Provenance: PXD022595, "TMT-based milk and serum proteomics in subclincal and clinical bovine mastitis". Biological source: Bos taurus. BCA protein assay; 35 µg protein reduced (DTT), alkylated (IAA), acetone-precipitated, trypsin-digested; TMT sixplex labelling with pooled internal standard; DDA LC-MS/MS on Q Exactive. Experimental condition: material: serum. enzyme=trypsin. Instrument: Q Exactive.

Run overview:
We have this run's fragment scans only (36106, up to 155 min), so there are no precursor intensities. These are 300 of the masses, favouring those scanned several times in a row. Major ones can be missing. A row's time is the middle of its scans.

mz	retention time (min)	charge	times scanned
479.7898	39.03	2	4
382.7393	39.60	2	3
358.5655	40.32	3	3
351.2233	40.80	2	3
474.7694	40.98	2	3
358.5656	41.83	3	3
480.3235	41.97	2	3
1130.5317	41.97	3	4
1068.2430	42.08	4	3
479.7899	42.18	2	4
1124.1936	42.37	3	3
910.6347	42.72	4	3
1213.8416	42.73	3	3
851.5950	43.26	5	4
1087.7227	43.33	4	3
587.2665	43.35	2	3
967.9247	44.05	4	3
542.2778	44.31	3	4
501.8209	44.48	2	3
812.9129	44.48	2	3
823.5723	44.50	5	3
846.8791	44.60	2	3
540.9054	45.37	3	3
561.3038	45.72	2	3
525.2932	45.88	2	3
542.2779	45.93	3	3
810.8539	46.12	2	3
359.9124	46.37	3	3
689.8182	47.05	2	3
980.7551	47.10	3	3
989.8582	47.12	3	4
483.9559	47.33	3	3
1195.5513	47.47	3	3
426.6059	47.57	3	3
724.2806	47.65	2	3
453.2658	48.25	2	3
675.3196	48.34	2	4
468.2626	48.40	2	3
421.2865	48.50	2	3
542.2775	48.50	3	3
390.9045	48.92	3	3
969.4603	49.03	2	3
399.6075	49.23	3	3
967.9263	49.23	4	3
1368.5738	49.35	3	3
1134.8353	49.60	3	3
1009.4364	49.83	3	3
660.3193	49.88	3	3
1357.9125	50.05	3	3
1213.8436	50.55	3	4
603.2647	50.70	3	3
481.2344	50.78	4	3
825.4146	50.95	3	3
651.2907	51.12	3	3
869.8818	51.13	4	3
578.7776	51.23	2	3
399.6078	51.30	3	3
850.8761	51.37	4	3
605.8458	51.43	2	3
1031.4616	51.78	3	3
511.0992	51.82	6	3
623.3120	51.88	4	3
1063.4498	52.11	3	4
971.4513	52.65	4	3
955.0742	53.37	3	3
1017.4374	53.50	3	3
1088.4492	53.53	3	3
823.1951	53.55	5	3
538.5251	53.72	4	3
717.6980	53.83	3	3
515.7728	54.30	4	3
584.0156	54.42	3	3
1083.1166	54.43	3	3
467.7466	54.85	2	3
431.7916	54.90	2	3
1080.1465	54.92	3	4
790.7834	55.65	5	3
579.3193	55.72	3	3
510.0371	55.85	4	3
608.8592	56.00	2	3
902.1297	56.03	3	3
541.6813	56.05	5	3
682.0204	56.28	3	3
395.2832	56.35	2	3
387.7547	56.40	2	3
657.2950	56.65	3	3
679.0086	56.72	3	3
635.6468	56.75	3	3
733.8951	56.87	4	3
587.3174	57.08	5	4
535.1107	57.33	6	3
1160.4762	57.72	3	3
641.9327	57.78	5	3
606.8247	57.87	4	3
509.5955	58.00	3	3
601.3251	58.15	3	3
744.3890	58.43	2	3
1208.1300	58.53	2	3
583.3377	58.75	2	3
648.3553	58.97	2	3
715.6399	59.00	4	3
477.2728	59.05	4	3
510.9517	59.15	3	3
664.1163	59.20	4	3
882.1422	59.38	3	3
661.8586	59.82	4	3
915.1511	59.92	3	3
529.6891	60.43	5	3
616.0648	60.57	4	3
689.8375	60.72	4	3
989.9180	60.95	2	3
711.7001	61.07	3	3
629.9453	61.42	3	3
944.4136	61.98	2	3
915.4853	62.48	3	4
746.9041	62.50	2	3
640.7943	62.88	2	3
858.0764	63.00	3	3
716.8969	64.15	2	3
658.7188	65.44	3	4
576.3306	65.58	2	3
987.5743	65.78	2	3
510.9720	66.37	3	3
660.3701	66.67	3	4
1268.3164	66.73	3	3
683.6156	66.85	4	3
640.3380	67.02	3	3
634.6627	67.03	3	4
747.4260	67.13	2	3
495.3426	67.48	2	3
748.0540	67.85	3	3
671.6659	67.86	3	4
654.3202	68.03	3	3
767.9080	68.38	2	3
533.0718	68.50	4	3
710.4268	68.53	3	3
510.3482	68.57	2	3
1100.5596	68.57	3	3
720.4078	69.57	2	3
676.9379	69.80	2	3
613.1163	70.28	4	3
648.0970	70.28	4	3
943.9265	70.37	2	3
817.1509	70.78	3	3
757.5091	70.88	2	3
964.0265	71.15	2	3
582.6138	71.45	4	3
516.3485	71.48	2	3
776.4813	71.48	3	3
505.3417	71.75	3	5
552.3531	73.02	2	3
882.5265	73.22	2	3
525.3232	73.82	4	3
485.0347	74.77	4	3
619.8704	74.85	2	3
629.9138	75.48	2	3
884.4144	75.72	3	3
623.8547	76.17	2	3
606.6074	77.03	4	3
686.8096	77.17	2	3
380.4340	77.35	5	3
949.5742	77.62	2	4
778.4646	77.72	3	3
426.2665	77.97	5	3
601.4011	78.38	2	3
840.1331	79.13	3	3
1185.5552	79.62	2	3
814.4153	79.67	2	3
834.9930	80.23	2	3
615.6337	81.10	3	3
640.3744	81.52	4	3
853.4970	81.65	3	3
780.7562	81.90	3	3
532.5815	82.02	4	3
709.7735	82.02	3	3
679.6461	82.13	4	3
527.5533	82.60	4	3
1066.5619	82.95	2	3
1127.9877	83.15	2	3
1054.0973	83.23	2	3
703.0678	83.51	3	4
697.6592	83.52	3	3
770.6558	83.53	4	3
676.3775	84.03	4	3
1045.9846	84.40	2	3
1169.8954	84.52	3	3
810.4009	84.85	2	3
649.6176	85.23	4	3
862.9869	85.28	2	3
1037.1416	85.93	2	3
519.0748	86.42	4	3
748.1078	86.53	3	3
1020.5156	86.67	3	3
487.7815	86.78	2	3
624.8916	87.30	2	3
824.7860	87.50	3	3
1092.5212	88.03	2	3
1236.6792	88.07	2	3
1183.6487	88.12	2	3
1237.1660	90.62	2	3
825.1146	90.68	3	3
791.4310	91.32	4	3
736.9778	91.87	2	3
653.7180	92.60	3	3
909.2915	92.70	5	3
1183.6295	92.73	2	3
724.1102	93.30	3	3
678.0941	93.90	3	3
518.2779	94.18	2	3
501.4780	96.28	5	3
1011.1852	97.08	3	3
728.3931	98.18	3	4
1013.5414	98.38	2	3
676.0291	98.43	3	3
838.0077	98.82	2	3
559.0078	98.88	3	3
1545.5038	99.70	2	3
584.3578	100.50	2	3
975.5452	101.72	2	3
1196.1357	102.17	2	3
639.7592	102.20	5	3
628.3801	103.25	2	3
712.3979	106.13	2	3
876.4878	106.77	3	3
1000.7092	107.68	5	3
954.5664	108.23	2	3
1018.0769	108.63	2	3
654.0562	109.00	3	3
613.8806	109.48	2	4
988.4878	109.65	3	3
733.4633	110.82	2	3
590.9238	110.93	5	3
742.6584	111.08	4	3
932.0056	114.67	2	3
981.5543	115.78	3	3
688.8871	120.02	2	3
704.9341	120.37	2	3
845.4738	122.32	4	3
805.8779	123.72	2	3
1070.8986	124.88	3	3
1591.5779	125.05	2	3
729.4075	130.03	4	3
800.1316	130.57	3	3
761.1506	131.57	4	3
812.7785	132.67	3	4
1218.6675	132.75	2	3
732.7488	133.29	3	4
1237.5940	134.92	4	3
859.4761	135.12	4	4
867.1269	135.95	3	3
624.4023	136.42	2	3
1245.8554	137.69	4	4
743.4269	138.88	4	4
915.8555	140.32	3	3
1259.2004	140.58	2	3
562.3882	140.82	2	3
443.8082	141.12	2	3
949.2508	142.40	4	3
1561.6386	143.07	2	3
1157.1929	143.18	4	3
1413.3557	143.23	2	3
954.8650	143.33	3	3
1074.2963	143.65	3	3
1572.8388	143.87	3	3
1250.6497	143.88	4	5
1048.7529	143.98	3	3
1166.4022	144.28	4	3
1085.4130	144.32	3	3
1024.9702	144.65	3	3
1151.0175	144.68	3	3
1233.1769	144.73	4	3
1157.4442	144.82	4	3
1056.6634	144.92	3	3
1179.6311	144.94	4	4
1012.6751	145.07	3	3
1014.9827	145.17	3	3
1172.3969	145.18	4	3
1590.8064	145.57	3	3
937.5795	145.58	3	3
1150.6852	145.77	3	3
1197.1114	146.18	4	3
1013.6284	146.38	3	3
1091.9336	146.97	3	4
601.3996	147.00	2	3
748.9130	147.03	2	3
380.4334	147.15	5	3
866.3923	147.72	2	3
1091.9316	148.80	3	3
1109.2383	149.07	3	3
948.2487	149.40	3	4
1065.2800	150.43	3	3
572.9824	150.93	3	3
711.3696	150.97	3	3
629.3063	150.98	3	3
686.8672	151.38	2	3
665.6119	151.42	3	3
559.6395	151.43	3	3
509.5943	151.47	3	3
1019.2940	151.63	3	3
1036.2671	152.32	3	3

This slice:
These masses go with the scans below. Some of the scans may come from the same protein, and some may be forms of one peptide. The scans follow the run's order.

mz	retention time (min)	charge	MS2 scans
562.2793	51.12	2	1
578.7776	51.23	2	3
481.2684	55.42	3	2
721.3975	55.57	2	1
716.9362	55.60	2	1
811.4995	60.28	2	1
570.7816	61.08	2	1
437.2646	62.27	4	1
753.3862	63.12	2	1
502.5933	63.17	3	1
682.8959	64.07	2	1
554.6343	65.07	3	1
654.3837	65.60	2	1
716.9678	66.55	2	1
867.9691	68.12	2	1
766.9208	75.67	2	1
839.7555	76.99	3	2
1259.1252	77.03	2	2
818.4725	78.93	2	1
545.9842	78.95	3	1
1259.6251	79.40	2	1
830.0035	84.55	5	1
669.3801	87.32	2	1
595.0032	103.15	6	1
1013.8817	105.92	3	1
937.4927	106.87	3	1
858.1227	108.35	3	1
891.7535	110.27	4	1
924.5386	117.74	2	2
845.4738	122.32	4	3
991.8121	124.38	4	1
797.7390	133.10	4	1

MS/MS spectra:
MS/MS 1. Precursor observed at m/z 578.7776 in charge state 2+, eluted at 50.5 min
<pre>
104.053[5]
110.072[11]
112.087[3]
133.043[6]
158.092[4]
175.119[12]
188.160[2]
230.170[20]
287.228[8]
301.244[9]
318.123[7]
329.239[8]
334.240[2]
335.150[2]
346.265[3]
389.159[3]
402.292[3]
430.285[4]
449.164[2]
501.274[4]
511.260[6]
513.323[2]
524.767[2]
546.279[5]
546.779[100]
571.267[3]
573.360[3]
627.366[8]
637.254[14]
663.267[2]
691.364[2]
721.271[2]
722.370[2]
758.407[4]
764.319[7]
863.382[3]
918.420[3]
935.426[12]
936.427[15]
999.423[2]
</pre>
Match: (tmt)-VTM(ox)NMC(cam)R
Certainty: 0.99
Source protein: Alpha-2-macroglobulin (A2M, Q7SIH1)
Peak annotations: 175.119 -> y1; 335.150 -> y2; 329.239 -> b1; 430.285 -> b2; 691.364 -> b4; 158.092 -> y1-NH3; 318.123 -> y2-NH3; 449.164 -> y3-NH3; 663.267 -> y5-CH4SO; 764.319 -> y6-CH4SO; 513.323 -> b3-CH4SO; 627.366 -> b4-CH4SO; 758.407 -> b5-CH4SO; 301.244 -> a1; 402.292 -> a2; 546.779 -> precursor-CH4SO++; 104.053 -> immonium M; 112.087 -> immonium R-NH3; 133.043 -> immonium C(cam); 230.170 -> cleaved tag

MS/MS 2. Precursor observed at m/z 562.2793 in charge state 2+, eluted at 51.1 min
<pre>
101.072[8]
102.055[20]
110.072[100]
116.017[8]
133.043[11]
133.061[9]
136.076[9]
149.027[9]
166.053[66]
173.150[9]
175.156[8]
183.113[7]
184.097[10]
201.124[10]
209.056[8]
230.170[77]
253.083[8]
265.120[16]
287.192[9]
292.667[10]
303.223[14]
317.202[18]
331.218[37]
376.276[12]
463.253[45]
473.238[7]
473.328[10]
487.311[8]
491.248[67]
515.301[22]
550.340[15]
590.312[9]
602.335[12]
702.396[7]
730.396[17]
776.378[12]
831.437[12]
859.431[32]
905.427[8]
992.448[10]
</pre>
Match: (tmt)-SPTSQEVM(ox)
Certainty: 0.99
Source protein: Alpha-2-macroglobulin (A2M, Q7SIH1)
Peak annotations: 166.053 -> y1; 265.120 -> y2; 317.202 -> b1; 515.301 -> b3; 602.335 -> b4; 730.396 -> b5; 859.431 -> b6; 201.124 -> y2-CH4SO; 487.311 -> a3; 702.396 -> a5; 831.437 -> a6; 101.072 -> immonium Q; 102.055 -> immonium E; 230.170 -> cleaved tag

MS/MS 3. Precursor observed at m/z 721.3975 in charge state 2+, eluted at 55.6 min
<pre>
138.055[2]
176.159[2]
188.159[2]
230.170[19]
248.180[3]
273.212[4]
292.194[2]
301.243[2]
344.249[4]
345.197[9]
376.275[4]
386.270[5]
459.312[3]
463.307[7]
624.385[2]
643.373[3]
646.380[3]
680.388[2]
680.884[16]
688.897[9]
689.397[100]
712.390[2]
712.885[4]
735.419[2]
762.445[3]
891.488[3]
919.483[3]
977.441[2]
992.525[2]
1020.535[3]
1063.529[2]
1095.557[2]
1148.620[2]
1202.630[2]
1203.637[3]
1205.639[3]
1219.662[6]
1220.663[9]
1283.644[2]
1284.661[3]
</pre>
Match: (tmt)-RQEFEM(ox)K(tmt)
Certainty: 0.90
Source protein: Alpha-2-macroglobulin (A2M, Q7SIH1)
Peak annotations: 376.275 -> y1; 386.270 -> b1; 643.373 -> b3; 919.483 -> b5; 459.312 -> y2-CH4SO; 735.419 -> y4-CH4SO; 992.525 -> y6-CH4SO; 891.488 -> a5; 689.397 -> precursor-CH4SO++; 712.390 -> precursor-H2O++; 712.885 -> precursor-NH3++; 230.170 -> cleaved tag

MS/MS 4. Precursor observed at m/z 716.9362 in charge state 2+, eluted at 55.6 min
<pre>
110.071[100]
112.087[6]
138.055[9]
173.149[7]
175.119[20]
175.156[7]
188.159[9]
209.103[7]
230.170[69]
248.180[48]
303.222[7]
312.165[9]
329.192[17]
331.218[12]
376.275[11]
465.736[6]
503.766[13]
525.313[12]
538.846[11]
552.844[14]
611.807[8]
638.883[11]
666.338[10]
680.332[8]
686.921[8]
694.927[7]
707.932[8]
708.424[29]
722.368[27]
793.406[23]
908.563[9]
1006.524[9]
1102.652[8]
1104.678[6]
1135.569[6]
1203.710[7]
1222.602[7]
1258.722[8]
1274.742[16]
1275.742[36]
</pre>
Match: (tmt)-TYGK(tmt)PVPGR
Certainty: 0.95
Source protein: Alpha-2-macroglobulin (A2M, Q7SIH1)
Peak annotations: 175.119 -> y1; 329.192 -> y3; 525.313 -> y5; 1102.652 -> y8; 331.218 -> b1; 908.563 -> b4; 1104.678 -> b6; 552.844 -> b6++; 312.165 -> y3-NH3; 303.222 -> a1; 707.932 -> precursor-H2O++; 708.424 -> precursor-NH3++; 112.087 -> immonium R-NH3; 230.170 -> cleaved tag

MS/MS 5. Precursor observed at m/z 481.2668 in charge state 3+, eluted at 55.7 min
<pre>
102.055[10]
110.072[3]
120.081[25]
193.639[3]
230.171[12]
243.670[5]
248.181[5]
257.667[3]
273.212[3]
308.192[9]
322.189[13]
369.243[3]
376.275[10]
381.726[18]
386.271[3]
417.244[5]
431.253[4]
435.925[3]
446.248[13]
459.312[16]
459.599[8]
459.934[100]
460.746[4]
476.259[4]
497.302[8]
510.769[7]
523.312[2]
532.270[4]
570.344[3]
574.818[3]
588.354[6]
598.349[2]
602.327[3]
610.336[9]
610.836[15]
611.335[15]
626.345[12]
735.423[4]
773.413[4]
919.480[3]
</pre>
The same neutral mass as scan 3, in a different charge state and at about the same time. Recurring here: that scan's b1, b5 and y1.
Match: (tmt)-RQEFEM(ox)K(tmt)
Certainty: 0.99
Source protein: Alpha-2-macroglobulin (A2M, Q7SIH1)
Peak annotations: 376.275 -> y1; 523.312 -> y2; 386.271 -> b1; 193.639 -> b1++; 257.667 -> b2++; 322.189 -> b3++; 919.480 -> b5; 459.312 -> y2-CH4SO; 588.354 -> y3-CH4SO; 735.423 -> y4-CH4SO; 497.302 -> b2-NH3; 626.345 -> b3-NH3; 773.413 -> b4-NH3; 459.934 -> precursor-CH4SO+++; 102.055 -> immonium E; 120.081 -> immonium F; 230.171 -> cleaved tag

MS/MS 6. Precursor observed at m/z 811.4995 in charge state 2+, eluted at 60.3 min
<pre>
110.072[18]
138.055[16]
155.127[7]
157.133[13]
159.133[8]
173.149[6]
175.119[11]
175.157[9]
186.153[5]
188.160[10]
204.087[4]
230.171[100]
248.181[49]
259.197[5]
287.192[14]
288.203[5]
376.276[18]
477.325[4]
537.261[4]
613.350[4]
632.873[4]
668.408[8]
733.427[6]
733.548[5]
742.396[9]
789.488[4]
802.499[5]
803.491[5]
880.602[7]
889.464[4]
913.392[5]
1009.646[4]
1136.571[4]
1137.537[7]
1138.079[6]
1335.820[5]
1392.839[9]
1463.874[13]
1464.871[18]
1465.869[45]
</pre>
Match: (tmt)-GPTQEFK(tmt)K(tmt)
Certainty: 0.99
Source protein: Alpha-2-macroglobulin (A2M, Q7SIH1)
Peak annotations: 376.276 -> y1; 880.602 -> y3; 1009.646 -> y4; 1335.820 -> y7; 668.408 -> y7++; 287.192 -> b1; 613.350 -> b4; 742.396 -> b5; 889.464 -> b6; 259.197 -> a1; 802.499 -> precursor-H2O++; 230.171 -> cleaved tag

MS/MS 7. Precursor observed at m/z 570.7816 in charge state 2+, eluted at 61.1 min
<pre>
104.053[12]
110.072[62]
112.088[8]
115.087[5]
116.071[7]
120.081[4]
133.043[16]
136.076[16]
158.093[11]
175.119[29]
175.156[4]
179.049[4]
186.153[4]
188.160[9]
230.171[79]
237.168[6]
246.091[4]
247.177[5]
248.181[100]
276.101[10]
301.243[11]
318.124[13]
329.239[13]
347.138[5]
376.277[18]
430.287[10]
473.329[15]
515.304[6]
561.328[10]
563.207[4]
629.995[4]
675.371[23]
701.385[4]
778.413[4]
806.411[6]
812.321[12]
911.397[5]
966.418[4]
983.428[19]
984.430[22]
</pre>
Against scan 1, this peptide measures about 15.99 Da lighter. Recurring here: scan 1's b1, b2 and y1. Moved by the same mass: scan 1's b4 to 675.371.
Match: (tmt)-VTMNMC(cam)R
Certainty: 0.99
Source protein: Alpha-2-macroglobulin (A2M, Q7SIH1)
Peak annotations: 175.119 -> y1; 812.321 -> y6; 329.239 -> b1; 430.287 -> b2; 561.328 -> b3; 675.371 -> b4; 806.411 -> b5; 158.093 -> y1-NH3; 318.124 -> y2-NH3; 563.207 -> y4-NH3; 301.243 -> a1; 778.413 -> a5; 347.138 -> internal TMN; 104.053 -> immonium M; 112.088 -> immonium R-NH3; 133.043 -> immonium C(cam); 230.171 -> cleaved tag

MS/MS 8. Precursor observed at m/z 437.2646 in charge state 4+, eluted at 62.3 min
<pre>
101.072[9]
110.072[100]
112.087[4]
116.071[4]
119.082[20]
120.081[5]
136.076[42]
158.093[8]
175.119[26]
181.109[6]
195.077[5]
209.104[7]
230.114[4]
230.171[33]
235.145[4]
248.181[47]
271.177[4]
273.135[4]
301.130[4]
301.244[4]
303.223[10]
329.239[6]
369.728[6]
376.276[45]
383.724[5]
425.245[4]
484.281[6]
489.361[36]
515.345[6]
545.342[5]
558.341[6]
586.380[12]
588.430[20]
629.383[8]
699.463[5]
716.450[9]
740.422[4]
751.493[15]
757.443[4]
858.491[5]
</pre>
Match: (tmt)-TQTVQAHYVLK(tmt)
Certainty: 0.99
Source protein: Alpha-2-macroglobulin (A2M, Q7SIH1)
Peak annotations: 376.276 -> y1; 489.361 -> y2; 588.430 -> y3; 751.493 -> y4; 858.491 -> b6; 303.223 -> a1; 181.109 -> internal AH-CO; 209.104 -> internal AH; 230.114 -> internal QT; 273.135 -> internal HY-CO; 301.130 -> internal HY; 101.072 -> immonium Q; 110.072 -> immonium H; 136.076 -> immonium Y; 230.171 -> cleaved tag

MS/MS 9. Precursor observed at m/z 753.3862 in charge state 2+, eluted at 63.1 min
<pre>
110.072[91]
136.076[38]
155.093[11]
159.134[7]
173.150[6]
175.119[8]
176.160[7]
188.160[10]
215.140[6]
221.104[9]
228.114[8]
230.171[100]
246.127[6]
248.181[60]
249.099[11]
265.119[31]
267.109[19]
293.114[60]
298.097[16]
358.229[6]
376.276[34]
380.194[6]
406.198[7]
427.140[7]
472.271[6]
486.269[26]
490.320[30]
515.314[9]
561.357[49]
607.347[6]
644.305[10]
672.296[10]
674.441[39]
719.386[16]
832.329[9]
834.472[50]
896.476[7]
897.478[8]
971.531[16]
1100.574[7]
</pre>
Match: YEIEHC(cam)LANK(tmt)
Certainty: 0.99
Source protein: Alpha-2-macroglobulin (A2M, Q7SIH1)
Peak annotations: 376.276 -> y1; 490.320 -> y2; 561.357 -> y3; 674.441 -> y4; 834.472 -> y5; 971.531 -> y6; 486.269 -> y6++; 1100.574 -> y7; 293.114 -> b2; 406.198 -> b3; 672.296 -> b5; 832.329 -> b6; 265.119 -> a2; 644.305 -> a5; 249.099 -> internal EH-H2O; 267.109 -> internal EH; 298.097 -> internal HC(cam); 380.194 -> internal IEH; 427.140 -> internal EHC(cam); 110.072 -> immonium H; 136.076 -> immonium Y; 230.171 -> cleaved tag

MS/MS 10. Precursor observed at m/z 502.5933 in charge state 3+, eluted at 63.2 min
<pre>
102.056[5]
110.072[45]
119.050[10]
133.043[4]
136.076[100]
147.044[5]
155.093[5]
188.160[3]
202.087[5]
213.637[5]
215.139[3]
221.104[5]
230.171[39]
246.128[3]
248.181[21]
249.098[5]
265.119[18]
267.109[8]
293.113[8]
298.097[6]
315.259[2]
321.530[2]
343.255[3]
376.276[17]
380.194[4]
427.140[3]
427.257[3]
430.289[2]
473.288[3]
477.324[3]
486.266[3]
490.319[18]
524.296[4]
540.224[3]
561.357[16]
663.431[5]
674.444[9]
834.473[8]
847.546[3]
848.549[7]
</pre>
Same neutral mass as scan 9, at another charge and at about the same time. Shared peaks include that scan's b2, y1, y2, y3, y4, y5 and y6++.
Match: YEIEHC(cam)LANK(tmt)
Certainty: 0.99
Source protein: Alpha-2-macroglobulin (A2M, Q7SIH1)
Peak annotations: 376.276 -> y1; 490.319 -> y2; 561.357 -> y3; 674.444 -> y4; 834.473 -> y5; 486.266 -> y6++; 293.113 -> b2; 473.288 -> y2-NH3; 265.119 -> a2; 249.098 -> internal EH-H2O; 267.109 -> internal EH; 298.097 -> internal HC(cam); 380.194 -> internal IEH; 427.140 -> internal EHC(cam); 540.224 -> internal IEHC(cam); 102.056 -> immonium E; 110.072 -> immonium H; 133.043 -> immonium C(cam); 136.076 -> immonium Y; 230.171 -> cleaved tag

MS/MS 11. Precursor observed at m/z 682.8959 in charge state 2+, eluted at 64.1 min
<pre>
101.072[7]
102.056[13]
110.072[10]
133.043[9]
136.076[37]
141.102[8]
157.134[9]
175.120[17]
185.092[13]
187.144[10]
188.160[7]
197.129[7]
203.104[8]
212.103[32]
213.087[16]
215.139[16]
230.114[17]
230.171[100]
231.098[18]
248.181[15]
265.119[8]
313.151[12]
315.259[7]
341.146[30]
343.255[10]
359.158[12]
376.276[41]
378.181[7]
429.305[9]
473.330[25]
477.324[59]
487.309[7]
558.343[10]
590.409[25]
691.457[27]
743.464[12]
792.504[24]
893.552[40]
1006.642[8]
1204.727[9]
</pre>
Match: GATEITTTITK(tmt)
Certainty: 0.99
Source protein: Alpha-2-macroglobulin (A2M, Q7SIH1)
Peak annotations: 376.276 -> y1; 477.324 -> y2; 590.409 -> y3; 691.457 -> y4; 792.504 -> y5; 893.552 -> y6; 1006.642 -> y7; 230.114 -> b3; 359.158 -> b4; 212.103 -> b3-H2O; 341.146 -> b4-H2O; 101.072 -> a2; 185.092 -> internal TT-H2O; 187.144 -> internal IT-CO; 197.129 -> internal IT-H2O; 203.104 -> internal TT; 213.087 -> internal TE-H2O; 215.139 -> internal IT; 231.098 -> internal TE; 102.056 -> immonium E; 230.171 -> cleaved tag

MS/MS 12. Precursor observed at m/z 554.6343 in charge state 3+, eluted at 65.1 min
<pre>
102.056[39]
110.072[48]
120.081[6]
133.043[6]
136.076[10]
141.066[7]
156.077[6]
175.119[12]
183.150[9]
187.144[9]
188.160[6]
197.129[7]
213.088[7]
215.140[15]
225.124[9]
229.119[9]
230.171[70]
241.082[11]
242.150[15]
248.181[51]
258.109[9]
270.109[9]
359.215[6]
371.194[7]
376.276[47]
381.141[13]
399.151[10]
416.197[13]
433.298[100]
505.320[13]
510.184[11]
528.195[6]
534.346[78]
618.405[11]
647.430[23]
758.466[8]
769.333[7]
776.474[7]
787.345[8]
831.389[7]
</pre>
Match: IQEEGTEVELTGK(tmt)
Certainty: 0.99
Source protein: Alpha-2-macroglobulin (A2M, Q7SIH1)
Peak annotations: 376.276 -> y1; 433.298 -> y2; 534.346 -> y3; 647.430 -> y4; 776.474 -> y5; 242.150 -> b2; 371.194 -> b3; 787.345 -> b7; 758.466 -> y5-H2O; 225.124 -> b2-NH3; 769.333 -> b7-H2O; 187.144 -> internal LT-CO; 197.129 -> internal LT-H2O; 215.140 -> internal LT; 229.119 -> internal EV; 258.109 -> internal QE; 102.056 -> immonium E; 230.171 -> cleaved tag

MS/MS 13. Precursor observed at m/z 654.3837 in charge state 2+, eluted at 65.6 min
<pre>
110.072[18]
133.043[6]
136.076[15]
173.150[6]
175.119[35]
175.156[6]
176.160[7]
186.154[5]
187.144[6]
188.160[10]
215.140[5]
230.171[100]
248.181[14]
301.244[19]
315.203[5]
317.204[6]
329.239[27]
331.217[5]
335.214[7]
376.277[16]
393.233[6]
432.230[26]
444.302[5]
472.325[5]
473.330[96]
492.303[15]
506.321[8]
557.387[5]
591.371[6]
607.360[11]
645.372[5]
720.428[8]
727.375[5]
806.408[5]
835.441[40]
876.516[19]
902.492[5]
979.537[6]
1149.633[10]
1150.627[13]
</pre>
Match: (tmt)-VYVEDPK(tmt)
Certainty: 0.98
Source protein: Alpha-2-macroglobulin (A2M, Q7SIH1)
Peak annotations: 376.277 -> y1; 473.330 -> y2; 979.537 -> y6; 329.239 -> b1; 492.303 -> b2; 591.371 -> b3; 835.441 -> b5; 301.244 -> a1; 136.076 -> immonium Y; 230.171 -> cleaved tag

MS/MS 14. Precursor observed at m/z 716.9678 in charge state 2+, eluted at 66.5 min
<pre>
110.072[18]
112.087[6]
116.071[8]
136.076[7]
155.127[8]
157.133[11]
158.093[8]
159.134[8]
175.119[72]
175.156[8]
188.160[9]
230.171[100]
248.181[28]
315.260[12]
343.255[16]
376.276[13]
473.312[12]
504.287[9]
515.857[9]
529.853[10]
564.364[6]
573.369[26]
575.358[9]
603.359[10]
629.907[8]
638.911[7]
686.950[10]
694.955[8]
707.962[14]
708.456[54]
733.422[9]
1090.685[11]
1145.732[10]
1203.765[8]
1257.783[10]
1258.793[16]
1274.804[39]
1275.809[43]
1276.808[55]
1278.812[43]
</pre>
Match: (tmt)-IK(tmt)GTSLSIR
Certainty: 0.99
Source protein: Alpha-2-macroglobulin (A2M, Q7SIH1)
Peak annotations: 175.119 -> y1; 733.422 -> y7; 1090.685 -> y8; 343.255 -> b1; 473.312 -> b5++; 529.853 -> b6++; 1145.732 -> b7; 573.369 -> b7++; 629.907 -> b8++; 158.093 -> y1-NH3; 564.364 -> b7-H2O++; 315.260 -> a1; 707.962 -> precursor-H2O++; 708.456 -> precursor-NH3++; 112.087 -> immonium R-NH3; 230.171 -> cleaved tag

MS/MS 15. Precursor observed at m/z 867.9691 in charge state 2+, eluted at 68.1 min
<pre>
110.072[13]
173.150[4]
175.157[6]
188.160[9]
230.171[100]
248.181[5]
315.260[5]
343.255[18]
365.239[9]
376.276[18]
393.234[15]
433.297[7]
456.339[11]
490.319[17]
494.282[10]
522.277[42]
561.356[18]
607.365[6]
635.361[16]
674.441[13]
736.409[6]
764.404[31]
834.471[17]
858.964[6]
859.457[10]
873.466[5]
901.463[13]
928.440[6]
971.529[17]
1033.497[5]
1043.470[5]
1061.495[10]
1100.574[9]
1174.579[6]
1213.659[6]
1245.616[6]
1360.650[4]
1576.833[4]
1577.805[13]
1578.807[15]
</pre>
Against scan 10, the neutral mass is about 229.17 Da heavier. Shared peaks include that scan's y1, y2, y3, y4 and y5. Moved by the same mass: that scan's b2 to 522.277.
Match: (tmt)-YEIEHC(cam)LANK(tmt)
Certainty: 0.99
Source protein: Alpha-2-macroglobulin (A2M, Q7SIH1)
Peak annotations: 376.276 -> y1; 490.319 -> y2; 561.356 -> y3; 674.441 -> y4; 834.471 -> y5; 971.529 -> y6; 1100.574 -> y7; 1213.659 -> y8; 393.234 -> b1; 522.277 -> b2; 635.361 -> b3; 764.404 -> b4; 901.463 -> b5; 1061.495 -> b6; 1174.579 -> b7; 1245.616 -> b8; 365.239 -> a1; 494.282 -> a2; 607.365 -> a3; 736.409 -> a4; 873.466 -> a5; 1033.497 -> a6; 858.964 -> precursor-H2O++; 859.457 -> precursor-NH3++; 110.072 -> immonium H; 230.171 -> cleaved tag

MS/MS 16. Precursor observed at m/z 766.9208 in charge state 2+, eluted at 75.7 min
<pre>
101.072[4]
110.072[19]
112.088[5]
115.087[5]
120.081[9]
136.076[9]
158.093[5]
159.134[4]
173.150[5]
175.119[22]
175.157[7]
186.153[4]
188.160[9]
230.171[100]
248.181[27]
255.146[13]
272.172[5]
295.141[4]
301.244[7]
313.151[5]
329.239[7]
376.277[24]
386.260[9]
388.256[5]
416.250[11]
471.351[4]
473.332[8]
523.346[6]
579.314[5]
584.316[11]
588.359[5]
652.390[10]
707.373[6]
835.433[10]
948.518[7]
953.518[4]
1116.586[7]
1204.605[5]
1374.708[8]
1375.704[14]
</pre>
Match: (tmt)-VTASPQ(deam)SLC(cam)ALR
Certainty: 0.55
Source protein: Alpha-2-macroglobulin (A2M, Q7SIH1), if the peptide is right
Peak annotations: 175.119 -> y1; 1204.605 -> y11; 329.239 -> b1; 588.359 -> b4; 158.093 -> y1-NH3; 301.244 -> a1; 473.332 -> a3; 112.088 -> immonium R-NH3; 230.171 -> cleaved tag

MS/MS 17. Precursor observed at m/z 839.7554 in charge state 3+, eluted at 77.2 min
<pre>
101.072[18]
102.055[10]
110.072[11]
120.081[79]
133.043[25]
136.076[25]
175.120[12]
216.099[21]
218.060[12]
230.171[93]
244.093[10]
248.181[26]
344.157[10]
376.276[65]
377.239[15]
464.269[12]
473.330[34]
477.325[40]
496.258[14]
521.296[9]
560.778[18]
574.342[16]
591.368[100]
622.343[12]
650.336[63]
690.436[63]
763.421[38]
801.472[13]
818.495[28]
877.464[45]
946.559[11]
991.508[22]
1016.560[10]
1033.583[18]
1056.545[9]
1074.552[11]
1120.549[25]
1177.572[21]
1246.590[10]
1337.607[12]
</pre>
Match: (tmt)-FSGELNNEGC(cam)FSQQVNTK(tmt)
Certainty: 0.99
Source protein: Alpha-2-macroglobulin (A2M, Q7SIH1)
Peak annotations: 376.276 -> y1; 477.325 -> y2; 591.368 -> y3; 690.436 -> y4; 818.495 -> y5; 946.559 -> y6; 1033.583 -> y7; 377.239 -> b1; 464.269 -> b2; 521.296 -> b3; 650.336 -> b4; 763.421 -> b5; 877.464 -> b6; 991.508 -> b7; 1120.549 -> b8; 1177.572 -> b9; 1337.607 -> b10; 574.342 -> y3-NH3; 801.472 -> y5-NH3; 1016.560 -> y7-NH3; 622.343 -> a4; 216.099 -> internal SQ; 218.060 -> internal GC(cam); 244.093 -> internal NE; 344.157 -> internal SQQ; 101.072 -> immonium Q; 102.055 -> immonium E; 120.081 -> immonium F; 133.043 -> immonium C(cam); 230.171 -> cleaved tag

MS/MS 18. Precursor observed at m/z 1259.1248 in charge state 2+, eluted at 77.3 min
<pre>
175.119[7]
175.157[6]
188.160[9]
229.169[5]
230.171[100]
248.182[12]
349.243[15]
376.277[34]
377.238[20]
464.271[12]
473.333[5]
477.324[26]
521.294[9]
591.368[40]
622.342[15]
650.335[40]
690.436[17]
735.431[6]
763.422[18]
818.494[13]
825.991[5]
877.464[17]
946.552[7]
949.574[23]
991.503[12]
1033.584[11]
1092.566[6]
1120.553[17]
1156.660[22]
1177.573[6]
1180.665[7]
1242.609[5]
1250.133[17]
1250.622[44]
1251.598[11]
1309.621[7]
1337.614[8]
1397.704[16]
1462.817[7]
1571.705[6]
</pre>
Same neutral mass as scan 17, in a different charge state and at about the same time. Shared peaks include scan 17's b10, y1, y2, y3, y4, y5, y6 and y7.
Match: (tmt)-FSGELNNEGC(cam)FSQQVNTK(tmt)
Certainty: 0.99
Source protein: Alpha-2-macroglobulin (A2M, Q7SIH1)
Peak annotations: 376.277 -> y1; 477.324 -> y2; 591.368 -> y3; 690.436 -> y4; 818.494 -> y5; 946.552 -> y6; 1033.584 -> y7; 1180.665 -> y8; 1397.704 -> y10; 377.238 -> b1; 464.271 -> b2; 521.294 -> b3; 650.335 -> b4; 763.422 -> b5; 877.464 -> b6; 991.503 -> b7; 1120.553 -> b8; 1177.573 -> b9; 1337.614 -> b10; 1571.705 -> b12; 349.243 -> a1; 622.342 -> a4; 735.431 -> a5; 1250.133 -> precursor-H2O++; 1250.622 -> precursor-NH3++; 230.171 -> cleaved tag

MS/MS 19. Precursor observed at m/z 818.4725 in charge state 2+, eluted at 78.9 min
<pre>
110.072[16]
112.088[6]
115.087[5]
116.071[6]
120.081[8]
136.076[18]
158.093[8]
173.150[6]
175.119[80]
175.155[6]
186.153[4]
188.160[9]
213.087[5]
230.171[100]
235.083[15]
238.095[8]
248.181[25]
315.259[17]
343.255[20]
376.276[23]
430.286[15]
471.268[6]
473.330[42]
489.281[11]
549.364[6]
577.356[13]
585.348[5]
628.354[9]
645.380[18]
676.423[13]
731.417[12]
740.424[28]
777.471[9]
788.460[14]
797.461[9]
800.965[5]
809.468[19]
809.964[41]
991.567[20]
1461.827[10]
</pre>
Match: (tmt)-LSFVTVDSNLRR
Certainty: 0.99
Source protein: Alpha-2-macroglobulin (A2M, Q7SIH1)
Peak annotations: 175.119 -> y1; 645.380 -> y5; 343.255 -> b1; 430.286 -> b2; 577.356 -> b3; 676.423 -> b4; 777.471 -> b5; 991.567 -> b7; 1461.827 -> b11; 731.417 -> b11++; 158.093 -> y1-NH3; 628.354 -> y5-NH3; 315.259 -> a1; 549.364 -> a3; 809.468 -> precursor-H2O++; 809.964 -> precursor-NH3++; 471.268 -> internal SNLR; 112.088 -> immonium R-NH3; 120.081 -> immonium F; 230.171 -> cleaved tag

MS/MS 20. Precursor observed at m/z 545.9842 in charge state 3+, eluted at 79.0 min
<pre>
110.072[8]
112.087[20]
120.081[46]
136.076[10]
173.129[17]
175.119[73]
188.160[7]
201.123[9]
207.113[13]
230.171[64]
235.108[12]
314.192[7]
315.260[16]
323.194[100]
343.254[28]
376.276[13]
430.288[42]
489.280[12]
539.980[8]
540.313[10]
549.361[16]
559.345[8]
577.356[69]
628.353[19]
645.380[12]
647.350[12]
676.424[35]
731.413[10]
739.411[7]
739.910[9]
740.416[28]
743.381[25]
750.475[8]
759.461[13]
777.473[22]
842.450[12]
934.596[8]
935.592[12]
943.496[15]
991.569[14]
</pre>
The same neutral mass as scan 19, at another charge and at about the same time. Recurring here: that scan's b2, b3, b4, b5, b7, b11++, y1 and y5.
Match: (tmt)-LSFVTVDSNLRR
Certainty: 0.99
Source protein: Alpha-2-macroglobulin (A2M, Q7SIH1)
Peak annotations: 175.119 -> y1; 645.380 -> y5; 323.194 -> y5++; 647.350 -> y11++; 343.254 -> b1; 430.288 -> b2; 577.356 -> b3; 676.424 -> b4; 777.473 -> b5; 991.569 -> b7; 731.413 -> b11++; 314.192 -> y2-NH3; 628.353 -> y5-NH3; 743.381 -> y6-NH3; 842.450 -> y7-NH3; 943.496 -> y8-NH3; 559.345 -> b3-H2O; 759.461 -> b5-H2O; 315.260 -> a1; 549.361 -> a3; 539.980 -> precursor-H2O+++; 540.313 -> precursor-NH3+++; 173.129 -> internal VT-CO; 201.123 -> internal VT; 207.113 -> internal SF-CO; 235.108 -> internal SF; 112.087 -> immonium R-NH3; 120.081 -> immonium F; 230.171 -> cleaved tag

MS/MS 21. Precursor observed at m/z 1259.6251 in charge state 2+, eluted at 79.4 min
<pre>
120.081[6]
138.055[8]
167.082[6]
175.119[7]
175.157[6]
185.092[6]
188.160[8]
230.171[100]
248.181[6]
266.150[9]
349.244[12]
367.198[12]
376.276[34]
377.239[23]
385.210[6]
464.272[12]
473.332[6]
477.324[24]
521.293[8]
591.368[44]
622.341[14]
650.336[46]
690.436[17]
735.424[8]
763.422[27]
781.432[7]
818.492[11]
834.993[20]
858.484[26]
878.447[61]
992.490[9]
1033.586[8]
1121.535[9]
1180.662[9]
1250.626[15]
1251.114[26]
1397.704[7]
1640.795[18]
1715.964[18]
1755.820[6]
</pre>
Against scan 17, the neutral mass is about 0.99 Da heavier. Shared peaks include scan 17's b4, b5, y1, y2, y3, y4, y5 and y7. Moved by the same mass: scan 17's b6 to 878.447, b7 to 992.490, b8 to 1121.535.
Match: (tmt)-FSGELN(deam)NEGC(cam)FSQQVNTK(tmt)
Certainty: 0.99
Source protein: Alpha-2-macroglobulin (A2M, Q7SIH1)
Peak annotations: 376.276 -> y1; 477.324 -> y2; 591.368 -> y3; 690.436 -> y4; 818.492 -> y5; 1033.586 -> y7; 1180.662 -> y8; 1397.704 -> y10; 1640.795 -> y12; 1755.820 -> y13; 377.239 -> b1; 464.272 -> b2; 521.293 -> b3; 650.336 -> b4; 763.422 -> b5; 878.447 -> b6; 992.490 -> b7; 1121.535 -> b8; 349.244 -> a1; 622.341 -> a4; 735.424 -> a5; 1250.626 -> precursor-H2O++; 1251.114 -> precursor-NH3++; 120.081 -> immonium F; 230.171 -> cleaved tag

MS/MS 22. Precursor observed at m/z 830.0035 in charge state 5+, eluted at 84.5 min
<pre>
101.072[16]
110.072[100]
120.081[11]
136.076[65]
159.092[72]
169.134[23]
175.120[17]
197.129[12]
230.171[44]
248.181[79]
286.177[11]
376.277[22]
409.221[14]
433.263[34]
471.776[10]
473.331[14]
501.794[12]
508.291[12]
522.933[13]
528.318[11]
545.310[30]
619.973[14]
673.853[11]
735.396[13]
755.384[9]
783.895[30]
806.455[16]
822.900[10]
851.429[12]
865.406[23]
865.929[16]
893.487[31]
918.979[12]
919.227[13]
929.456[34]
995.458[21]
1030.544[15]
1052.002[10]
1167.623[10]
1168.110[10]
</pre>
Match: (tmt)-YK(tmt)DHSPC(cam)YGYQWLSEEHQDAYHSANLVFSR
Certainty: 0.99
Source protein: Alpha-2-macroglobulin (A2M, Q7SIH1)
Peak annotations: 175.120 -> y1; 409.221 -> y3; 508.291 -> y4; 806.455 -> y7; 893.487 -> y8; 1030.544 -> y9; 822.900 -> y14++; 995.458 -> y17++; 1052.002 -> y18++; 433.263 -> b3++; 501.794 -> b4++; 545.310 -> b5++; 673.853 -> b7++; 755.384 -> b8++; 783.895 -> b9++; 522.933 -> b9+++; 929.456 -> b11++; 619.973 -> b11+++; 101.072 -> immonium Q; 110.072 -> immonium H; 120.081 -> immonium F; 136.076 -> immonium Y; 159.092 -> immonium W; 230.171 -> cleaved tag

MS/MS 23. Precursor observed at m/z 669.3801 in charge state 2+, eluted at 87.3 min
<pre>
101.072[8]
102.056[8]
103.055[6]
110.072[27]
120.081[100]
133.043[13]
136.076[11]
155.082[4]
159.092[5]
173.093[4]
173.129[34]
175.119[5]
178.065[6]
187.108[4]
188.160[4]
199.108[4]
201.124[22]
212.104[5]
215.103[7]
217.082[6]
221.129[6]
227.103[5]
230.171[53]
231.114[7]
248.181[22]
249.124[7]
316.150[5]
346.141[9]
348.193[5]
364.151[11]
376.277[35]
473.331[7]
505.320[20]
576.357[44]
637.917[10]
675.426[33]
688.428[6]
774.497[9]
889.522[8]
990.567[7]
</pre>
Match: SLFTDVVAEK(tmt)
Certainty: 0.99
Source protein: Alpha-2-macroglobulin (A2M, Q7SIH1)
Peak annotations: 376.277 -> y1; 505.320 -> y2; 576.357 -> y3; 675.426 -> y4; 774.497 -> y5; 889.522 -> y6; 990.567 -> y7; 201.124 -> b2; 348.193 -> b3; 173.129 -> a2; 187.108 -> internal DV-CO; 215.103 -> internal DV; 217.082 -> internal TD; 221.129 -> internal FT-CO; 231.114 -> internal FT-H2O; 249.124 -> internal FT; 316.150 -> internal TDV; 346.141 -> internal FTD-H2O; 364.151 -> internal FTD; 102.056 -> immonium E; 120.081 -> immonium F; 230.171 -> cleaved tag

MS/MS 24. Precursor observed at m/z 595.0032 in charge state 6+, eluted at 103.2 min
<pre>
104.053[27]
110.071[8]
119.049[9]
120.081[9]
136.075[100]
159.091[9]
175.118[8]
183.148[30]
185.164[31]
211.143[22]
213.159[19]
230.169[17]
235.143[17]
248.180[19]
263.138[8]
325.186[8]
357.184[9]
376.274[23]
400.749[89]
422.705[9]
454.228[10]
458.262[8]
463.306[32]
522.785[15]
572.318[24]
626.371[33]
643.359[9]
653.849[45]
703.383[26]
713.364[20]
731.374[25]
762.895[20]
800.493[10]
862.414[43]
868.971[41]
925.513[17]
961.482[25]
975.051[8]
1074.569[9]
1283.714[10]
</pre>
Match: (tmt)-IVLLDESFHPLNELVPLVYVEDPK(tmt)GNR isolated at M+1
Certainty: 0.90
Source protein: Alpha-2-macroglobulin (A2M, Q7SIH1)
Peak annotations: 175.118 -> y1; 800.493 -> y5; 400.749 -> y5++; 458.262 -> y6++; 522.785 -> y7++; 572.318 -> y8++; 653.849 -> y9++; 703.383 -> y10++; 1283.714 -> b9; 868.971 -> b13++; 925.513 -> b14++; 975.051 -> b15++; 183.148 -> internal PL-CO; 185.164 -> internal VL-CO; 211.143 -> internal PL; 213.159 -> internal VL; 235.143 -> internal VY-CO; 263.138 -> internal VY; 325.186 -> internal PLN; 454.228 -> internal PLNE; 110.071 -> immonium H; 120.081 -> immonium F; 136.075 -> immonium Y; 230.169 -> cleaved tag

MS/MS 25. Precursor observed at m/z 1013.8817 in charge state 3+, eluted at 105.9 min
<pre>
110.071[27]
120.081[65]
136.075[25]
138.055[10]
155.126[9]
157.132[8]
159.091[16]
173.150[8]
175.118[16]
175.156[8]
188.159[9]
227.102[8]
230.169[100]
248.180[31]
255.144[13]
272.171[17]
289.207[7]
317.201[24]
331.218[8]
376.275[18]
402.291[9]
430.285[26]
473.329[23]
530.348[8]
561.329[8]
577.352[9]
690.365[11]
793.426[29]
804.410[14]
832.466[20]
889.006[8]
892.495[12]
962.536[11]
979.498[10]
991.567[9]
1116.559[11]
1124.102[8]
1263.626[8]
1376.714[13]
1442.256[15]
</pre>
Match: (tmt)-SLFTDVVAEK(tmt)DLFHC(cam)VSFTLPR
Certainty: 0.99
Source protein: Alpha-2-macroglobulin (A2M, Q7SIH1)
Peak annotations: 175.118 -> y1; 272.171 -> y2; 979.498 -> y8; 1116.559 -> y9; 1263.626 -> y10; 1376.714 -> y11; 1124.102 -> y17++; 317.201 -> b1; 430.285 -> b2; 577.352 -> b3; 793.426 -> b5; 892.495 -> b6; 991.567 -> b7; 832.466 -> b11++; 889.006 -> b12++; 962.536 -> b13++; 255.144 -> y2-NH3; 289.207 -> a1; 402.291 -> a2; 110.071 -> immonium H; 120.081 -> immonium F; 230.169 -> cleaved tag

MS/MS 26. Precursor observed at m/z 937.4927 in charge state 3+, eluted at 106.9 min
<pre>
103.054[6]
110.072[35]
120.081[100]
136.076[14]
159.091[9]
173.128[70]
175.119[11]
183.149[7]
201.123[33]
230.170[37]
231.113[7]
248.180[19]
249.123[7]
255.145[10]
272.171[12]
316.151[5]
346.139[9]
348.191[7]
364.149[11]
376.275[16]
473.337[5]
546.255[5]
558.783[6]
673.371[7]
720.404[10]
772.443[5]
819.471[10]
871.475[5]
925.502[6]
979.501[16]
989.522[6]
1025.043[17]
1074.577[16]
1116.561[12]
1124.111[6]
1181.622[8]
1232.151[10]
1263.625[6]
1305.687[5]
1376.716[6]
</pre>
Against scan 25, the neutral mass is about 229.17 Da lighter. The peaks in common include that scan's y1, y2, y8, y9, y10, y11 and y17++. Moved by the same mass: scan 25's b2 to 201.123, b3 to 348.191.
Match: SLFTDVVAEK(tmt)DLFHC(cam)VSFTLPR
Certainty: 0.99
Source protein: Alpha-2-macroglobulin (A2M, Q7SIH1)
Peak annotations: 175.119 -> y1; 272.171 -> y2; 720.404 -> y6; 819.471 -> y7; 979.501 -> y8; 1116.561 -> y9; 558.783 -> y9++; 1263.625 -> y10; 1376.716 -> y11; 989.522 -> y14++; 1025.043 -> y15++; 1074.577 -> y16++; 1124.111 -> y17++; 1181.622 -> y18++; 1232.151 -> y19++; 1305.687 -> y20++; 201.123 -> b2; 348.191 -> b3; 255.145 -> y2-NH3; 546.255 -> b5-H2O; 173.128 -> a2; 231.113 -> internal FT-H2O; 249.123 -> internal FT; 316.151 -> internal TDV; 346.139 -> internal FTD-H2O; 364.149 -> internal FTD; 673.371 -> internal AEK(tmt)D; 110.072 -> immonium H; 120.081 -> immonium F; 230.170 -> cleaved tag

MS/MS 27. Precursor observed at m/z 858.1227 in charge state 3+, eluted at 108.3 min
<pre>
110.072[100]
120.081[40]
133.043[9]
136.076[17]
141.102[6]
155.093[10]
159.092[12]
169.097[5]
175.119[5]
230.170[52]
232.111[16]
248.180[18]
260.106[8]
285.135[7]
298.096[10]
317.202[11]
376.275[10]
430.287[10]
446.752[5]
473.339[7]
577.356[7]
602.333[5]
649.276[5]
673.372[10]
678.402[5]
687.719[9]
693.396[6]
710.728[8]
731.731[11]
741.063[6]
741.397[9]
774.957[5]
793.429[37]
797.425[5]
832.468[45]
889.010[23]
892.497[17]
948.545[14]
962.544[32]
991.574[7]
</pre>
Compared with scan 25, this peptide measures about 467.28 Da lighter. Recurring here: that scan's b2, b3, b5, b6, b7, b11++, b12++ and b13++. Moved by the same mass: scan 25's y9 to 649.276 (y5 here).
Match: (tmt)-SLFTDVVAEK(tmt)DLFHC(cam)VSF
Certainty: 0.99
Source protein: Alpha-2-macroglobulin (A2M, Q7SIH1)
Peak annotations: 649.276 -> y5; 317.202 -> b1; 430.287 -> b2; 577.356 -> b3; 678.402 -> b4; 793.429 -> b5; 892.497 -> b6; 991.574 -> b7; 774.957 -> b10++; 832.468 -> b11++; 889.010 -> b12++; 962.544 -> b13++; 232.111 -> internal C(cam)V-CO; 260.106 -> internal C(cam)V; 285.135 -> internal FH; 298.096 -> internal HC(cam); 602.333 -> internal EK(tmt)D; 673.372 -> internal AEK(tmt)D; 110.072 -> immonium H; 120.081 -> immonium F; 133.043 -> immonium C(cam); 230.170 -> cleaved tag

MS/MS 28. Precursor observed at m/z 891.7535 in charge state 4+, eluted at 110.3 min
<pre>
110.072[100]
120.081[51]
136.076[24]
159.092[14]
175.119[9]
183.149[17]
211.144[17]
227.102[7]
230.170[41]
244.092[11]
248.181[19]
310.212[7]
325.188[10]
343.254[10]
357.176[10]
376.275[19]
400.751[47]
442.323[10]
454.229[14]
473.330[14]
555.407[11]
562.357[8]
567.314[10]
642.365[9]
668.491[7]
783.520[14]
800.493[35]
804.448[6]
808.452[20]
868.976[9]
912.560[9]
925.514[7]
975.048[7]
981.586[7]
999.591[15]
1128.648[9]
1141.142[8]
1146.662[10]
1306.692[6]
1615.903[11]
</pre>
Match: (tmt)-IVLLDESFHPLNELVPLVYVEDPK(tmt)GNR
Certainty: 0.99
Source protein: Alpha-2-macroglobulin (A2M, Q7SIH1)
Peak annotations: 175.119 -> y1; 800.493 -> y5; 400.751 -> y5++; 1306.692 -> y9; 1615.903 -> y12; 808.452 -> y12++; 1141.142 -> y18++; 343.254 -> b1; 442.323 -> b2; 555.407 -> b3; 668.491 -> b4; 783.520 -> b5; 912.560 -> b6; 999.591 -> b7; 1146.662 -> b8; 642.365 -> b9++; 804.448 -> b12++; 868.976 -> b13++; 925.514 -> b14++; 975.048 -> b15++; 981.586 -> b7-H2O; 1128.648 -> b8-H2O; 183.149 -> internal PL-CO; 211.144 -> internal PL; 244.092 -> internal NE; 310.212 -> internal LVP; 325.188 -> internal PLN; 357.176 -> internal LNE; 454.229 -> internal PLNE; 567.314 -> internal PLNEL; 110.072 -> immonium H; 120.081 -> immonium F; 136.076 -> immonium Y; 230.170 -> cleaved tag

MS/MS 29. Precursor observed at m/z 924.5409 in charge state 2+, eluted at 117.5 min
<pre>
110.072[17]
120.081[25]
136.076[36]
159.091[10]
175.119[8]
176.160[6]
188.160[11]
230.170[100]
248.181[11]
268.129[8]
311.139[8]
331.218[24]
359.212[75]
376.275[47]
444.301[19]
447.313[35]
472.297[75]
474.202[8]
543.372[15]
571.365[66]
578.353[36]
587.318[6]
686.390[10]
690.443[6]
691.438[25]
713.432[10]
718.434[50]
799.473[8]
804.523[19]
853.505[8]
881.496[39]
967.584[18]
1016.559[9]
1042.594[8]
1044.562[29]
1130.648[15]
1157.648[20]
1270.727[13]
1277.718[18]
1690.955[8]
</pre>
Match: (tmt)-ELVFYYLIMAK(tmt)
Certainty: 0.99
Source protein: Alpha-2-macroglobulin (A2M, Q7SIH1)
Peak annotations: 376.275 -> y1; 447.313 -> y2; 578.353 -> y3; 691.438 -> y4; 804.523 -> y5; 967.584 -> y6; 1130.648 -> y7; 1277.718 -> y8; 359.212 -> b1; 472.297 -> b2; 571.365 -> b3; 718.434 -> b4; 881.496 -> b5; 1044.562 -> b6; 1157.648 -> b7; 1270.727 -> b8; 331.218 -> a1; 444.301 -> a2; 543.372 -> a3; 690.443 -> a4; 853.505 -> a5; 1016.559 -> a6; 311.139 -> internal FY; 474.202 -> internal FYY; 120.081 -> immonium F; 136.076 -> immonium Y; 230.170 -> cleaved tag

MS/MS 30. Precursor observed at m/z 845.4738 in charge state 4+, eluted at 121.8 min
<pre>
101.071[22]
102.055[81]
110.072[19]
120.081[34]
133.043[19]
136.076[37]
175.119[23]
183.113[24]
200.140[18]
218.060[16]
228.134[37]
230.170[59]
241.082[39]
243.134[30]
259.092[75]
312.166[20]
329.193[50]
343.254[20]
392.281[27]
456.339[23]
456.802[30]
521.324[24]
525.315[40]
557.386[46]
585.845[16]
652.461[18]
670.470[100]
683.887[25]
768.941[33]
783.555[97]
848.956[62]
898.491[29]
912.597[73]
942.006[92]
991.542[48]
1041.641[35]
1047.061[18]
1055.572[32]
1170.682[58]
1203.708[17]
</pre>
Against scan 4, the neutral mass is about 1946.01 Da heavier. The peaks in common include that scan's y1, y3 and y5.
Match: (tmt)-IITILEEEVQVSVC(cam)GLYTYGK(tmt)PVPGR
Certainty: 0.99
Source protein: Alpha-2-macroglobulin (A2M, Q7SIH1)
Peak annotations: 175.119 -> y1; 329.193 -> y3; 525.315 -> y5; 1203.708 -> y9; 683.887 -> y10++; 768.941 -> y12++; 848.956 -> y13++; 898.491 -> y14++; 942.006 -> y15++; 991.542 -> y16++; 1055.572 -> y17++; 343.254 -> b1; 456.339 -> b2; 557.386 -> b3; 670.470 -> b4; 783.555 -> b5; 912.597 -> b6; 1041.641 -> b7; 1170.682 -> b8; 312.166 -> y3-NH3; 1047.061 -> y17-NH3++; 652.461 -> b4-H2O; 200.140 -> internal VQ-CO; 218.060 -> internal C(cam)G; 228.134 -> internal VQ; 241.082 -> internal EE-H2O; 243.134 -> internal LE; 259.092 -> internal EE; 101.071 -> immonium Q; 102.055 -> immonium E; 133.043 -> immonium C(cam); 136.076 -> immonium Y; 230.170 -> cleaved tag

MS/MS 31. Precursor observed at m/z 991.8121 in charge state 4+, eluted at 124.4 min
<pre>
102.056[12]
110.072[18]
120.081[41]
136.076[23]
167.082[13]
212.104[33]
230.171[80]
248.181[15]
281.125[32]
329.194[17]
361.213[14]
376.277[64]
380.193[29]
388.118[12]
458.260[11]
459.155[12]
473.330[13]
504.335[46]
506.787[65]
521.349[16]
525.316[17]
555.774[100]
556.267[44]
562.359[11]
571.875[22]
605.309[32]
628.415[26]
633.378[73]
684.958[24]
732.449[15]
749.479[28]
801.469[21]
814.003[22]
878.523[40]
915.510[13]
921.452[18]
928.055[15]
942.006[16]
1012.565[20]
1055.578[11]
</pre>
Relative to scan 30, the neutral mass is about 585.35 Da heavier. Shared peaks include scan 30's y3, y5, y15++ and y17++.
Match: (tmt)-MPK(tmt)IITILEEEVQVSVC(cam)GLYTYGK(tmt)PVPGR
Certainty: 0.90
Source protein: Alpha-2-macroglobulin (A2M, Q7SIH1)
Peak annotations: 329.194 -> y3; 525.316 -> y5; 942.006 -> y15++; 1055.578 -> y17++; 361.213 -> b1; 458.260 -> b2; 521.349 -> b5++; 571.875 -> b6++; 628.415 -> b7++; 684.958 -> b8++; 749.479 -> b9++; 814.003 -> b10++; 878.523 -> b11++; 928.055 -> b12++; 102.056 -> immonium E; 136.076 -> immonium Y; 230.171 -> cleaved tag

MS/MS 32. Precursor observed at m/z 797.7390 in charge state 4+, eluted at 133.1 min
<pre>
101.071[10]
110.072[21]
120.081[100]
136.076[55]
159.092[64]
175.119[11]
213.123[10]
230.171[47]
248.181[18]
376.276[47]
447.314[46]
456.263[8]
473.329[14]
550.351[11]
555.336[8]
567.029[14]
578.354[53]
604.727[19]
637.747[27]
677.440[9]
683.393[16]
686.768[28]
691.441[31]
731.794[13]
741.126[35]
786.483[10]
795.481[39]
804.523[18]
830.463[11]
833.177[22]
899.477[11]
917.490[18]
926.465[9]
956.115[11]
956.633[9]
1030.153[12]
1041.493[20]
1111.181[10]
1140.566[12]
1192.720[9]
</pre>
Relative to scan 29, this peptide measures about 1339.86 Da heavier. Recurring here: that scan's y1, y2, y3, y4 and y5.
Match: (tmt)-GQVLK(tmt)DLK(tmt)ELVFYYLIMAK(tmt)
Certainty: 0.99
Source protein: Alpha-2-macroglobulin (A2M, Q7SIH1)
Peak annotations: 376.276 -> y1; 447.314 -> y2; 578.354 -> y3; 691.441 -> y4; 804.523 -> y5; 550.351 -> b6++; 567.029 -> b9+++; 604.727 -> b10+++; 956.115 -> b11++; 637.747 -> b11+++; 686.768 -> b12+++; 1111.181 -> b13++; 741.126 -> b13+++; 1192.720 -> b14++; 795.481 -> b14+++; 833.177 -> b15+++; 101.071 -> immonium Q; 120.081 -> immonium F; 136.076 -> immonium Y; 230.171 -> cleaved tag

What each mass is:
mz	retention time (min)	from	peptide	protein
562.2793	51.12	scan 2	(tmt)-SPTSQEVM(ox)	A2M
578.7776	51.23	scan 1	(tmt)-VTM(ox)NMC(cam)R	A2M
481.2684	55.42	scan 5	(tmt)-RQEFEM(ox)K(tmt)	A2M
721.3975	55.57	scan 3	(tmt)-RQEFEM(ox)K(tmt)	A2M
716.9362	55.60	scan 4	(tmt)-TYGK(tmt)PVPGR	A2M
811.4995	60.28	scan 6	(tmt)-GPTQEFK(tmt)K(tmt)	A2M
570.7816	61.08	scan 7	(tmt)-VTMNMC(cam)R	A2M
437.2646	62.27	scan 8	(tmt)-TQTVQAHYVLK(tmt)	A2M
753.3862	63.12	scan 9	YEIEHC(cam)LANK(tmt)	A2M
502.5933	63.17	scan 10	YEIEHC(cam)LANK(tmt)	A2M
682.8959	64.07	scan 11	GATEITTTITK(tmt)	A2M
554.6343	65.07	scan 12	IQEEGTEVELTGK(tmt)	A2M
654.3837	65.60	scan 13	(tmt)-VYVEDPK(tmt)	A2M
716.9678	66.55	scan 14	(tmt)-IK(tmt)GTSLSIR	A2M
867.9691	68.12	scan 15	(tmt)-YEIEHC(cam)LANK(tmt)	A2M
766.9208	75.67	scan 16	(tmt)-VTASPQ(deam)SLC(cam)ALR (uncertain)	A2M, if the peptide is right
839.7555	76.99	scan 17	(tmt)-FSGELNNEGC(cam)FSQQVNTK(tmt)	A2M
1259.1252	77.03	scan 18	(tmt)-FSGELNNEGC(cam)FSQQVNTK(tmt)	A2M
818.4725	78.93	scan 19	(tmt)-LSFVTVDSNLRR	A2M
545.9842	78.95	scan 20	(tmt)-LSFVTVDSNLRR	A2M
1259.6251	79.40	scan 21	(tmt)-FSGELN(deam)NEGC(cam)FSQQVNTK(tmt)	A2M
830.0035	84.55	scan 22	(tmt)-YK(tmt)DHSPC(cam)YGYQWLSEEHQDAYHSANLVFSR	A2M
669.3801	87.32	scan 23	SLFTDVVAEK(tmt)	A2M
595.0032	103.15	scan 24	(tmt)-IVLLDESFHPLNELVPLVYVEDPK(tmt)GNR isolated at M+1	A2M
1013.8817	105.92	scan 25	(tmt)-SLFTDVVAEK(tmt)DLFHC(cam)VSFTLPR	A2M
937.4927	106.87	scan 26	SLFTDVVAEK(tmt)DLFHC(cam)VSFTLPR	A2M
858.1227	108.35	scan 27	(tmt)-SLFTDVVAEK(tmt)DLFHC(cam)VSF	A2M
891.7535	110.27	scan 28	(tmt)-IVLLDESFHPLNELVPLVYVEDPK(tmt)GNR	A2M
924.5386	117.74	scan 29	(tmt)-ELVFYYLIMAK(tmt)	A2M
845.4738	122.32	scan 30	(tmt)-IITILEEEVQVSVC(cam)GLYTYGK(tmt)PVPGR	A2M
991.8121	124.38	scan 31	(tmt)-MPK(tmt)IITILEEEVQVSVC(cam)GLYTYGK(tmt)PVPGR	A2M
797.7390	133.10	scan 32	(tmt)-GQVLK(tmt)DLK(tmt)ELVFYYLIMAK(tmt)	A2M

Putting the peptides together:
- Scans 1, 2, 3, 4, 5, 6, 7, 8, 9, 10, 11, 12, 13, 14, 15, 17, 18, 19, 20, 21, 22, 23, 24, 25, 26, 27, 28, 29, 30, 31 and 32: 22 peptides of Alpha-2-macroglobulin (A2M, Q7SIH1). These scans cover residues 72-101, 109-116, 148-174, 235-270, 290-307, 313-319, 326-361, 414-422, 425-454, 473-502 and 558-567 of its 1510 residues. Scan 16 may belong here too.